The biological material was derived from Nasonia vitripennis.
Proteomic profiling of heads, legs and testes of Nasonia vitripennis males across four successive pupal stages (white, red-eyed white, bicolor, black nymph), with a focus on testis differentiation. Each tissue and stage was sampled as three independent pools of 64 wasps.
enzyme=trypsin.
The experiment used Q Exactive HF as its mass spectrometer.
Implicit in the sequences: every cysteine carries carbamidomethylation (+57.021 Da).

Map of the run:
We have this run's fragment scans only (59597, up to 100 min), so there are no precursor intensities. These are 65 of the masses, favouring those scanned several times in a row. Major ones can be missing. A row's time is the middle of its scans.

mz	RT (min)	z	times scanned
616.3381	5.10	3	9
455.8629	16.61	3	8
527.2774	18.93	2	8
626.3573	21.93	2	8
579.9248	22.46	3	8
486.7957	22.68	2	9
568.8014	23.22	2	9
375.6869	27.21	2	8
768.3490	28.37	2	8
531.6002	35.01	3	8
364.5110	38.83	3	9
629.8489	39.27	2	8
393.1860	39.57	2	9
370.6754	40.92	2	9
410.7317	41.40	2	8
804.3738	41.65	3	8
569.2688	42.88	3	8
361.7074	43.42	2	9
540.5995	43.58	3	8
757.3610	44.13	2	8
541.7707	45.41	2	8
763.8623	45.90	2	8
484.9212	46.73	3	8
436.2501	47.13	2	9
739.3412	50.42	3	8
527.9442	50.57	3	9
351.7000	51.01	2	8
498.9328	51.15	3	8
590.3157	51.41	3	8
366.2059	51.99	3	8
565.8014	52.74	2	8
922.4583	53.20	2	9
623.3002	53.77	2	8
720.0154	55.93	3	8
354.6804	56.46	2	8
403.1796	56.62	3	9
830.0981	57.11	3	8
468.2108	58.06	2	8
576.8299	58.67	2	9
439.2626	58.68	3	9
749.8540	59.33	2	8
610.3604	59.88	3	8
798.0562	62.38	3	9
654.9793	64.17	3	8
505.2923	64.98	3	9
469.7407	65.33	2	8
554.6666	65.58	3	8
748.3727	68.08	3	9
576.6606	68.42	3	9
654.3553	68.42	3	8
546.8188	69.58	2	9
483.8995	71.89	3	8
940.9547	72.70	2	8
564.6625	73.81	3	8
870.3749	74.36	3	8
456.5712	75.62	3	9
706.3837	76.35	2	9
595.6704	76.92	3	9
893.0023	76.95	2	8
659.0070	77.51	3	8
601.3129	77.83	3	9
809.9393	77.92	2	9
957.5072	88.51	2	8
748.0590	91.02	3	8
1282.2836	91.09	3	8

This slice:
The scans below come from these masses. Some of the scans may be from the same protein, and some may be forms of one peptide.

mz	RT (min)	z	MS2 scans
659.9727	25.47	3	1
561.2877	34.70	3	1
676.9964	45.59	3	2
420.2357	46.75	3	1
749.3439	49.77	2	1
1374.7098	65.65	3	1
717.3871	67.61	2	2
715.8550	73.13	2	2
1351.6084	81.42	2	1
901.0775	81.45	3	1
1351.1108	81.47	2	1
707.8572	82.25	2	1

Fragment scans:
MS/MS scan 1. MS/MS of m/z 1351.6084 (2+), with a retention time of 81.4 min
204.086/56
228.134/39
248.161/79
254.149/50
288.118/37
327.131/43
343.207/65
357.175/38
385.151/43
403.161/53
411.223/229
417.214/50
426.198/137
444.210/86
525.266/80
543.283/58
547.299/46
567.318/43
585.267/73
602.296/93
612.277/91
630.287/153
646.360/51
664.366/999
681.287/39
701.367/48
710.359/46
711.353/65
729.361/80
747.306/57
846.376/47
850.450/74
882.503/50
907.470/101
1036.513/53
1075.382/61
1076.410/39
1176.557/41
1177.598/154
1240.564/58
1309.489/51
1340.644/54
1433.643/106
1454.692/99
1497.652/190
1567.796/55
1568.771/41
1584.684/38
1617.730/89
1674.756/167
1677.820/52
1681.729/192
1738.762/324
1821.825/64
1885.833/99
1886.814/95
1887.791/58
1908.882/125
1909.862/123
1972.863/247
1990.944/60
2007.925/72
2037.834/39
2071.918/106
Ions assigned: 248.161 = y2 +TK, 411.223 = y3 +Y, 567.318 = y5 +GV, 664.366 = y6 +P, 850.450 = y7 +W, 907.470 = y8 +G, 1036.513 = y9 +E, 1240.564 = y11 +GM(ox), 1497.652 = y13 +PC, 1584.684 = y14 +S, 1681.729 = y15 +P, 1738.762 = y16 +G, 1885.833 = y17 +F, 1972.863 = y18 +S, 2071.918 = y19 +V, 403.161 = b3 +WSE, 630.287 = b6 +AGV, 729.361 = b7 +V, 2037.834 = b19, 646.360 = y6-H2O, 1617.730 = y15-CH4SO, 1674.756 = y16-CH4SO, 1821.825 = y17-CH4SO, 2007.925 = y19-CH4SO, 385.151 = b3-H2O, 612.277 = b6-H2O, 711.353 = b7-H2O, 602.296 = a6, 701.367 = a7, 228.134 = internal AGV, 254.149 = internal PGV, 288.118 = internal SEA, 357.175 = internal EAGV, 417.214 = internal PGVY
Rank 1: WSEAGVVSFGPSPCGM(ox)EGWPGVYTK picked at isotope +1 99%
Source protein: CLIP domain-containing serine protease (100114471, A0A7M6UD36)

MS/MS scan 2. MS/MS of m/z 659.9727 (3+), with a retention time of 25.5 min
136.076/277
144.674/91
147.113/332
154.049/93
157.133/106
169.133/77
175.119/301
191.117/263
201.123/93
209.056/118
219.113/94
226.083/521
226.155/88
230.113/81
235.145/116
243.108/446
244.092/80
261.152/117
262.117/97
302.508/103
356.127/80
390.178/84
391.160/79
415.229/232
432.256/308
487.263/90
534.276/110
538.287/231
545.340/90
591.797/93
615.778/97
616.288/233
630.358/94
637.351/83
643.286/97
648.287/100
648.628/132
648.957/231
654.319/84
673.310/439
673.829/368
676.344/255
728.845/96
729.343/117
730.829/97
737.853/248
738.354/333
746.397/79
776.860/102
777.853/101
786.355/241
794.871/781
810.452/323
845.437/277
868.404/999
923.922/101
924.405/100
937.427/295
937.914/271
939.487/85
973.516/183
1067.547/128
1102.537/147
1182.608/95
Ions assigned: 147.113 = y1 +K, 432.256 = y3 +RE, 545.340 = y4 +I, 810.452 = y6 +HQ, 939.487 = y7 +E, 1067.547 = y8 +Q, 534.276 = y8(2+), 591.797 = y9(2+) +D, 737.853 = y11(2+) +EY, 794.871 = y12(2+) +N, 868.404 = y13(2+) +F, 243.108 = b2 +NQ, 390.178 = b3 +F, 415.229 = y3-NH3, 728.845 = y11-H2O(2+), 729.343 = y11-NH3(2+), 786.355 = y12-NH3(2+), 923.922 = y14-NH3(2+), 226.083 = b2-NH3, 244.092 = internal NE, 262.117 = internal FN, 391.160 = internal FNE, 136.076 = imm. Y, 738.354 = y11(2+)+i
Rank 1: NQFNEYDQEHQIREK 99%
Source protein: Phosphomannomutase (100121864, A0A7M7G6T3)

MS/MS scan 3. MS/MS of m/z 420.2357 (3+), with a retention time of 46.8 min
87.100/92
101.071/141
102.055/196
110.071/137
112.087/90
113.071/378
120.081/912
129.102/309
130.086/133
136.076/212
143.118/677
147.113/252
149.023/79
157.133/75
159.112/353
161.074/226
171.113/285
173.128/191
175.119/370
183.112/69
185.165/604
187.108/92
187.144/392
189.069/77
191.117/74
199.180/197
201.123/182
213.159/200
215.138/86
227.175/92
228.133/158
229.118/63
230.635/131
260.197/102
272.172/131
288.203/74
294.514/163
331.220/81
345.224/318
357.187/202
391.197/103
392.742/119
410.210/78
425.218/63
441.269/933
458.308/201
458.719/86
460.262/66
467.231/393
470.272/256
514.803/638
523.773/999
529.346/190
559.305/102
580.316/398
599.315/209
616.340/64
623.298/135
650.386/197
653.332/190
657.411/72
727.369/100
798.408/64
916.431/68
Ions assigned: 175.119 = y1 +R, 331.220 = y2 +R, 460.262 = y3 +E, 230.635 = y3(2+), 410.210 = y6(2+) +MID, 467.231 = y7(2+) +N, 523.773 = y8(2+) +I, 580.316 = y9(2+) +L, 213.159 = b2 +VL, 916.431 = y7-NH3, 458.719 = y7-NH3(2+), 185.165 = a2, 102.055 = imm. E, 112.087 = imm. R-NH3
Rank 1: VLINMIDERR 99%
Source protein: Phosphomannomutase (100121864, A0A7M7G6T3)

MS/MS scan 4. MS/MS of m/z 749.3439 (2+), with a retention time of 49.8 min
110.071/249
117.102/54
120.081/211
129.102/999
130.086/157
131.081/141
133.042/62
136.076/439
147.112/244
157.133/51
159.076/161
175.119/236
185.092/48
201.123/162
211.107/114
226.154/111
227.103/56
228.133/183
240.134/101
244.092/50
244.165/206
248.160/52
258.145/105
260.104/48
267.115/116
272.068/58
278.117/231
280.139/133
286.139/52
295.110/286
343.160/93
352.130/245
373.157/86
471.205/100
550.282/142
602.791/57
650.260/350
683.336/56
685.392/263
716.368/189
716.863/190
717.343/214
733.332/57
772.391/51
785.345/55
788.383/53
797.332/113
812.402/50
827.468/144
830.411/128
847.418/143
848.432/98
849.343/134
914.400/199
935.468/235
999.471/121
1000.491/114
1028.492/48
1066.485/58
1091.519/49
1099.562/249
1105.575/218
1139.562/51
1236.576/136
Ions assigned: 278.117 = y2 +CV, 650.260 = y5 +PM(ox)Q, 797.332 = y6 +F, 1091.519 = b9, 260.104 = y2-H2O, 733.332 = y6-CH4SO, 683.336 = b6-NH3, 830.411 = b7-NH3, 120.081 = imm. F, 133.042 = imm. C(cam)
Rank 1: SKEQLNFPM(ox)QCV picked at isotope +1 75%
Source protein: Phosphomannomutase (100121864, A0A7M7G6T3), if the peptide is right

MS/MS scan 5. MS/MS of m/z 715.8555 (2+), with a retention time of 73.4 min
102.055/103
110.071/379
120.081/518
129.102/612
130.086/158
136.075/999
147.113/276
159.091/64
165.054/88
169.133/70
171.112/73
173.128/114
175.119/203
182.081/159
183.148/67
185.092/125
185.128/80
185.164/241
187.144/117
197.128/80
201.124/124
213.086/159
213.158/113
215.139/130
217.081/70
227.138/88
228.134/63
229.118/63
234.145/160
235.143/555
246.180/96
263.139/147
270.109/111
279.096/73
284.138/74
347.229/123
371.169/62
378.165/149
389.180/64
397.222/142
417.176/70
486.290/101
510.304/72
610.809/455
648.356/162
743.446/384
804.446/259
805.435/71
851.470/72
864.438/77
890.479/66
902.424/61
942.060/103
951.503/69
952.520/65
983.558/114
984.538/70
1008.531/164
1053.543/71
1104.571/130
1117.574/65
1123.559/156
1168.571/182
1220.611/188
Ions assigned: 147.113 = y1 +K, 234.145 = y2 +S, 347.229 = y3 +I, 743.446 = y6 +PWI, 890.479 = y7 +M(ox), 1053.543 = y8 +Y, 1168.571 = y9 +D, 263.139 = b2 +VY, 378.165 = b3 +D, 129.102 = y1-H2O, 130.086 = y1-NH3, 1104.571 = y9-CH4SO, 235.143 = a2, 397.222 = internal PWI, 510.304 = internal PWII, 136.075 = imm. Y, 159.091 = imm. W
Rank 1: VYDYM(ox)PWIISK 99%
Source protein: CLIP domain-containing serine protease (100114471, A0A7M6UD36)

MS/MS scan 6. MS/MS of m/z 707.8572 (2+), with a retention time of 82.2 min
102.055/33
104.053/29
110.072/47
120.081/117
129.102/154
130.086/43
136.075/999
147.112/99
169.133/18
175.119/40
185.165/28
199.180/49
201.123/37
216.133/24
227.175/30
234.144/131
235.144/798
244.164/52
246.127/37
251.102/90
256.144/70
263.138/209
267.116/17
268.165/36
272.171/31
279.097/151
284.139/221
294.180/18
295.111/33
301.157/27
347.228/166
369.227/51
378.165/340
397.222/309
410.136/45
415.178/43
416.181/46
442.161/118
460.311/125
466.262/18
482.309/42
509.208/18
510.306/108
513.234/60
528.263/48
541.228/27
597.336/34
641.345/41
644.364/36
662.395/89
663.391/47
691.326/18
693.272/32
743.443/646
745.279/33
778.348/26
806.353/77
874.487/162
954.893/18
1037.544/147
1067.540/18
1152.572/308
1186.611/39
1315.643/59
Against scan 5, this peptide measures about 16.00 Da lighter. The peaks in common include scan 5's b2, b3, y1, y2, y3 and y6. Moved by the same mass: that scan's y7 to 874.487, y8 to 1037.544, y9 to 1152.572.
Ions assigned: 147.112 = y1 +K, 234.144 = y2 +S, 347.228 = y3 +I, 460.311 = y4 +I, 743.443 = y6 +PW, 874.487 = y7 +M, 1037.544 = y8 +Y, 1152.572 = y9 +D, 1315.643 = y10 +Y, 263.138 = b2 +VY, 378.165 = b3 +D, 541.228 = b4 +Y, 129.102 = y1-H2O, 130.086 = y1-NH3, 216.133 = y2-H2O, 235.144 = a2, 513.234 = a4, 199.180 = internal II-CO, 201.123 = internal IS, 227.175 = internal II, 251.102 = internal YD-CO, 256.144 = internal PW-CO, 267.116 = internal YM-CO, 279.097 = internal YD, 284.139 = internal PW, 295.111 = internal YM, 397.222 = internal PWI, 410.136 = internal DYM, 415.178 = internal MPW, 442.161 = internal YDY, 510.306 = internal PWII, 528.263 = internal MPWI, 597.336 = internal PWIIS, 104.053 = imm. M, 136.075 = imm. Y
Rank 1: VYDYMPWIISK 99%
Source protein: CLIP domain-containing serine protease (100114471, A0A7M6UD36)

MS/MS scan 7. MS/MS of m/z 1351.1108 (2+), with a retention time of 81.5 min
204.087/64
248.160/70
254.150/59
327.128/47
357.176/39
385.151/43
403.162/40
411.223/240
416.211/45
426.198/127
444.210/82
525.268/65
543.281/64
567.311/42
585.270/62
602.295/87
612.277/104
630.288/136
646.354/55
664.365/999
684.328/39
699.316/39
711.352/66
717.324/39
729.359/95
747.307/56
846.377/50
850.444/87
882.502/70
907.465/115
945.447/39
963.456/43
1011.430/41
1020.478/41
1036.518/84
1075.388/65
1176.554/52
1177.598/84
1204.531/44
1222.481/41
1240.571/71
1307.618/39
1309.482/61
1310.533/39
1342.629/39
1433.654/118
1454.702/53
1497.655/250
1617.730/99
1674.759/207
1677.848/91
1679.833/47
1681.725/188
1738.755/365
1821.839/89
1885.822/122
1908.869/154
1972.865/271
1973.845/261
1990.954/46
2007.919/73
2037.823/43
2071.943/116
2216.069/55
Ions assigned: 248.160 = y2 +TK, 411.223 = y3 +Y, 567.311 = y5 +GV, 664.365 = y6 +P, 850.444 = y7 +W, 907.465 = y8 +G, 1036.518 = y9 +E, 1240.571 = y11 +GM(ox), 1497.655 = y13 +PC, 1681.725 = y15 +PS, 1738.755 = y16 +G, 1885.822 = y17 +F, 1972.865 = y18 +S, 2071.943 = y19 +V, 403.162 = b3 +WSE, 630.288 = b6 +AGV, 729.359 = b7 +V, 963.456 = b9 +SF, 1020.478 = b10 +G, 2037.823 = b19, 646.354 = y6-H2O, 1433.654 = y13-CH4SO, 1617.730 = y15-CH4SO, 1674.759 = y16-CH4SO, 1908.869 = y18-CH4SO, 2007.919 = y19-CH4SO, 385.151 = b3-H2O, 612.277 = b6-H2O, 711.352 = b7-H2O, 945.447 = b9-H2O, 1973.845 = b19-CH4SO, 602.295 = a6, 254.150 = internal PGV, 357.176 = internal EAGV
Rank 1: WSEAGVVSFGPSPCGM(ox)EGWPGVYTK 99%
Source protein: CLIP domain-containing serine protease (100114471, A0A7M6UD36)

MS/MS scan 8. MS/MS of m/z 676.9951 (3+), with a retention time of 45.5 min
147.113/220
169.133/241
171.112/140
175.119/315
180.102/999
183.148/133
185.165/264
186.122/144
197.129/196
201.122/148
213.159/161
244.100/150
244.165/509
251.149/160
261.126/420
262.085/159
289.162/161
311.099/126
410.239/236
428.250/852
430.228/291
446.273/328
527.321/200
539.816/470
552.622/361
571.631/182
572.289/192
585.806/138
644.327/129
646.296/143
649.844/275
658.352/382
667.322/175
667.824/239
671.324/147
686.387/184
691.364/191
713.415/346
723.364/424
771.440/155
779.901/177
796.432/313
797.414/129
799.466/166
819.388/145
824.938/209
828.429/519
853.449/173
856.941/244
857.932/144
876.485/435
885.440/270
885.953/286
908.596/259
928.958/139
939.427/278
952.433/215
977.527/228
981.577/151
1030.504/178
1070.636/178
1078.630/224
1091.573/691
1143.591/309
Ions assigned: 175.119 = y1 +R, 446.273 = y4 +GTL, 658.352 = y6 +PD, 771.440 = y7 +L, 585.806 = y10(2+) +QDR, 649.844 = y11(2+) +Q, 723.364 = y12(2+) +M(ox), 779.901 = y13(2+) +L, 828.429 = y14(2+) +P, 856.941 = y15(2+) +G, 885.440 = y16(2+) +G, 928.958 = y17(2+) +S, 186.122 = y3-H2O(2+), 691.364 = y12-CH4SO(2+), 796.432 = y14-CH4SO(2+), 824.938 = y15-CH4SO(2+), 853.449 = y16-CH4SO(2+), 671.324 = parent-NH3(3+)
Rank 1: GDSGGPLM(ox)QQDRLPDGTLR 99%
Source protein: CLIP domain-containing serine protease (100114471, A0A7M6UD36)

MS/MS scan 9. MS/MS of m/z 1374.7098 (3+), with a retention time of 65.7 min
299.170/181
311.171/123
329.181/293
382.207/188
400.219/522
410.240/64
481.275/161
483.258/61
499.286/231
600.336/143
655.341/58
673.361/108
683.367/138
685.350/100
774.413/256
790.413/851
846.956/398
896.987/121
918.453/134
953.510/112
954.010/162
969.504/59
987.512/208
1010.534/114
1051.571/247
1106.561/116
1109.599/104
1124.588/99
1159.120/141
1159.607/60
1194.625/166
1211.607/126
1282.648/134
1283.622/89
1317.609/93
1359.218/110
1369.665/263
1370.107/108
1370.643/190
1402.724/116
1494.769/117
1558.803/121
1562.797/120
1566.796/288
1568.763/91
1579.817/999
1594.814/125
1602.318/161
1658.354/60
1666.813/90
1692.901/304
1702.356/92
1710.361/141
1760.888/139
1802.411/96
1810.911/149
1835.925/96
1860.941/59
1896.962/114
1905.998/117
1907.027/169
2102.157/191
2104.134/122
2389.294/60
Ions assigned: -
Rank 1: unidentified

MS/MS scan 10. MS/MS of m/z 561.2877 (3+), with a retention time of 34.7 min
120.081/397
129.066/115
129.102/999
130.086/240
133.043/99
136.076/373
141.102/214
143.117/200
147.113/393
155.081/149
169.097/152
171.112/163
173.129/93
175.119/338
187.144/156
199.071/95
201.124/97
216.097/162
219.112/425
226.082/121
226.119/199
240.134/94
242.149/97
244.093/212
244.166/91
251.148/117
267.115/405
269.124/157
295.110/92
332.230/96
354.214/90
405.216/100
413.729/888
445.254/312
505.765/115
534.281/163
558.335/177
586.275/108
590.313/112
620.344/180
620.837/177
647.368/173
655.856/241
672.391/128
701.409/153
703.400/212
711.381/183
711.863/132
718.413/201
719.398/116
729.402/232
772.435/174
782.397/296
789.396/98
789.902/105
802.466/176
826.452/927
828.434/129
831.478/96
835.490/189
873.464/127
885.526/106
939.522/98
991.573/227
Ions assigned: 147.113 = y1 +K, 590.313 = y5, 703.400 = y6 +I, 802.466 = y7 +V, 939.522 = y8 +H, 655.856 = y13(2+), 244.093 = b2 +NE, 129.102 = y1-H2O, 130.086 = y1-NH3, 226.082 = b2-H2O, 216.097 = a2
Rank 1: NEQAGAATHVISENIK 99%
Source protein: DNA-directed RNA polymerase subunit (A0A7M7GLI8)

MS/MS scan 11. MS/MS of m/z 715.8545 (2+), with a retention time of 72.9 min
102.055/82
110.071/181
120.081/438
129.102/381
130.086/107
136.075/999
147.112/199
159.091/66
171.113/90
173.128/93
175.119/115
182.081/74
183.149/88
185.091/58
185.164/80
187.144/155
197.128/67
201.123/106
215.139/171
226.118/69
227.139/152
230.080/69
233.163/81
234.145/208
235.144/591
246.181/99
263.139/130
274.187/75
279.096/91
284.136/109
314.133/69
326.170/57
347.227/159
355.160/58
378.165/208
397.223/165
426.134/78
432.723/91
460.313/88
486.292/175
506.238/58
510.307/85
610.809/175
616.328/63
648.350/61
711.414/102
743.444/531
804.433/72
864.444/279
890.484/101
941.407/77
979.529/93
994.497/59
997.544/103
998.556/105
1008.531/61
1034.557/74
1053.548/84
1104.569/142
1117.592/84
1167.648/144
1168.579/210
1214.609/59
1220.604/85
The same precursor as scan 5. Recurring here: that scan's b3, y1, y2, y3, y6, y7, y8 and y9.
Ions assigned: 147.112 = y1 +K, 234.145 = y2 +S, 347.227 = y3 +I, 460.313 = y4 +I, 743.444 = y6 +PW, 890.484 = y7 +M(ox), 1053.548 = y8 +Y, 1168.579 = y9 +D, 263.139 = b2 +VY, 378.165 = b3 +D, 129.102 = y1-H2O, 130.086 = y1-NH3, 1104.569 = y9-CH4SO, 1220.604 = b10-CH4SO, 235.144 = a2, 397.223 = internal PWI, 426.134 = internal DYM(ox), 510.307 = internal PWII, 136.075 = imm. Y, 159.091 = imm. W
Rank 1: VYDYM(ox)PWIISK 99%
Source protein: CLIP domain-containing serine protease (100114471, A0A7M6UD36)

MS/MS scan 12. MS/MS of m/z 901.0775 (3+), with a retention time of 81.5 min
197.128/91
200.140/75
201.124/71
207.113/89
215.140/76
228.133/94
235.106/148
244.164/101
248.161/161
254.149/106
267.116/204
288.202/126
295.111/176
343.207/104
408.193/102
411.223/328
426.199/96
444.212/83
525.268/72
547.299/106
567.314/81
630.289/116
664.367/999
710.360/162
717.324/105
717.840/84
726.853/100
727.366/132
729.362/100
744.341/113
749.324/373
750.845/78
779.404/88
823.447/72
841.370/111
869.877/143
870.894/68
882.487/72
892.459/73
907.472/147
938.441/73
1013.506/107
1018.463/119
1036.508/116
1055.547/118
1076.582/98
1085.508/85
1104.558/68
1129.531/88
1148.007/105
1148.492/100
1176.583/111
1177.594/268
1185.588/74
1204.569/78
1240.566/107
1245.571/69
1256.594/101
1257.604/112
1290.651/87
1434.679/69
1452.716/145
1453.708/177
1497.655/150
The same neutral mass as scan 7, in a different charge state and at about the same time. The peaks in common include that scan's y2, y3, y5, y6, y8, y9, y11 and y13.
Ions assigned: 248.161 = y2 +TK, 411.223 = y3 +Y, 567.314 = y5 +GV, 664.367 = y6 +P, 907.472 = y8 +GW, 1036.508 = y9 +E, 1240.566 = y11 +GM(ox), 1497.655 = y13 +PC, 749.324 = y13(2+), 841.370 = y15(2+) +PS, 869.877 = y16(2+) +G, 630.289 = b6, 729.362 = b7 +V, 1204.569 = b12, 228.133 = internal AGV, 254.149 = internal PGV
Rank 1: WSEAGVVSFGPSPCGM(ox)EGWPGVYTK 99%
Source protein: CLIP domain-containing serine protease (100114471, A0A7M6UD36)
Apparently also in the isolation window: AYLPVNESFGFTADLR (2+), giving 235.106 = b2, 288.202 = y2, 779.404 = y7, 1013.506 = y9, 1256.594 = y11, 1452.716 = y13

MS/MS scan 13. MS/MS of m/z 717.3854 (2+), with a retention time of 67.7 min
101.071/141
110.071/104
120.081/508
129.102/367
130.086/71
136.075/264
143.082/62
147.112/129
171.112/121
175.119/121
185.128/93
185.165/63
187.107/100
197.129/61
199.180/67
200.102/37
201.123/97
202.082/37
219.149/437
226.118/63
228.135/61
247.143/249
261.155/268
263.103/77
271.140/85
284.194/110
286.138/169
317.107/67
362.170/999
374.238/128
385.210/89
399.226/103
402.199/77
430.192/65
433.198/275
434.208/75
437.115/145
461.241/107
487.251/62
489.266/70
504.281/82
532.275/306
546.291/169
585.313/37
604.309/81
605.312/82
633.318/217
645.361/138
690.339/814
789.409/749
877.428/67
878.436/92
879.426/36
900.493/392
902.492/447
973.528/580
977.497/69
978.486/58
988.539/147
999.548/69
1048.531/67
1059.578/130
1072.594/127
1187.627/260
Ions assigned: 147.112 = y1 +K, 261.155 = y2 +N, 374.238 = y3 +I, 489.266 = y4 +D, 633.318 = y6 +GS, 690.339 = y7 +G, 789.409 = y8 +V, 902.492 = y9 +I, 973.528 = y10 +A, 1072.594 = y11 +V, 1187.627 = y12 +D, 247.143 = b2 +VF, 362.170 = b3 +D, 461.241 = b4 +V, 532.275 = b5 +A, 645.361 = b6 +I, 129.102 = y1-H2O, 130.086 = y1-NH3, 585.313 = y12-H2O(2+), 219.149 = a2, 504.281 = a5, 171.112 = internal VA, 185.128 = internal AI, 202.082 = internal GGS, 228.135 = internal IN, 263.103 = internal FD, 284.194 = internal VAI, 286.138 = internal DVA, 317.107 = internal GGSD, 430.192 = internal SDIN, 120.081 = imm. F
Rank 1: VFDVAIVGGSDINK 99%
Source protein: Phosphomannomutase (100121864, A0A7M7G6T3)

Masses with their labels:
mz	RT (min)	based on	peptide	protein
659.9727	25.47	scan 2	NQFNEYDQEHQIREK	Phosphomannomutase (A0A7M7G6T3)
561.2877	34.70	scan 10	NEQAGAATHVISENIK	DNA-directed RNA polymerase subunit (A0A7M7GLI8)
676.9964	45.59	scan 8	GDSGGPLM(ox)QQDRLPDGTLR	CLIP domain-containing serine protease (A0A7M6UD36)
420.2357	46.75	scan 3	VLINMIDERR	Phosphomannomutase (A0A7M7G6T3)
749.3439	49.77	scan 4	SKEQLNFPM(ox)QCV picked at isotope +1 (uncertain)	Phosphomannomutase (A0A7M7G6T3), if the peptide is right
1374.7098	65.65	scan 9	unknown	-
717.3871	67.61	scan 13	VFDVAIVGGSDINK	Phosphomannomutase (A0A7M7G6T3)
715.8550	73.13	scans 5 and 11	VYDYM(ox)PWIISK	CLIP domain-containing serine protease (A0A7M6UD36)
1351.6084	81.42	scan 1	WSEAGVVSFGPSPCGM(ox)EGWPGVYTK picked at isotope +1	CLIP domain-containing serine protease (A0A7M6UD36)
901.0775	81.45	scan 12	WSEAGVVSFGPSPCGM(ox)EGWPGVYTK	CLIP domain-containing serine protease (A0A7M6UD36)
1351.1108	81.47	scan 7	WSEAGVVSFGPSPCGM(ox)EGWPGVYTK	CLIP domain-containing serine protease (A0A7M6UD36)
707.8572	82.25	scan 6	VYDYMPWIISK	CLIP domain-containing serine protease (A0A7M6UD36)

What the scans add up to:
- Scans 1, 5, 6, 7, 8, 11 and 12: 3 peptides of CLIP domain-containing serine protease (100114471, A0A7M6UD36). These scans cover residues 327-381 of its 384 residues.
- Scans 2, 3 and 13: 3 peptides of Phosphomannomutase (100121864, A0A7M7G6T3). These scans cover residues 37-50, 142-156 and 241-250 of its 262 residues. Scan 4 may belong here too.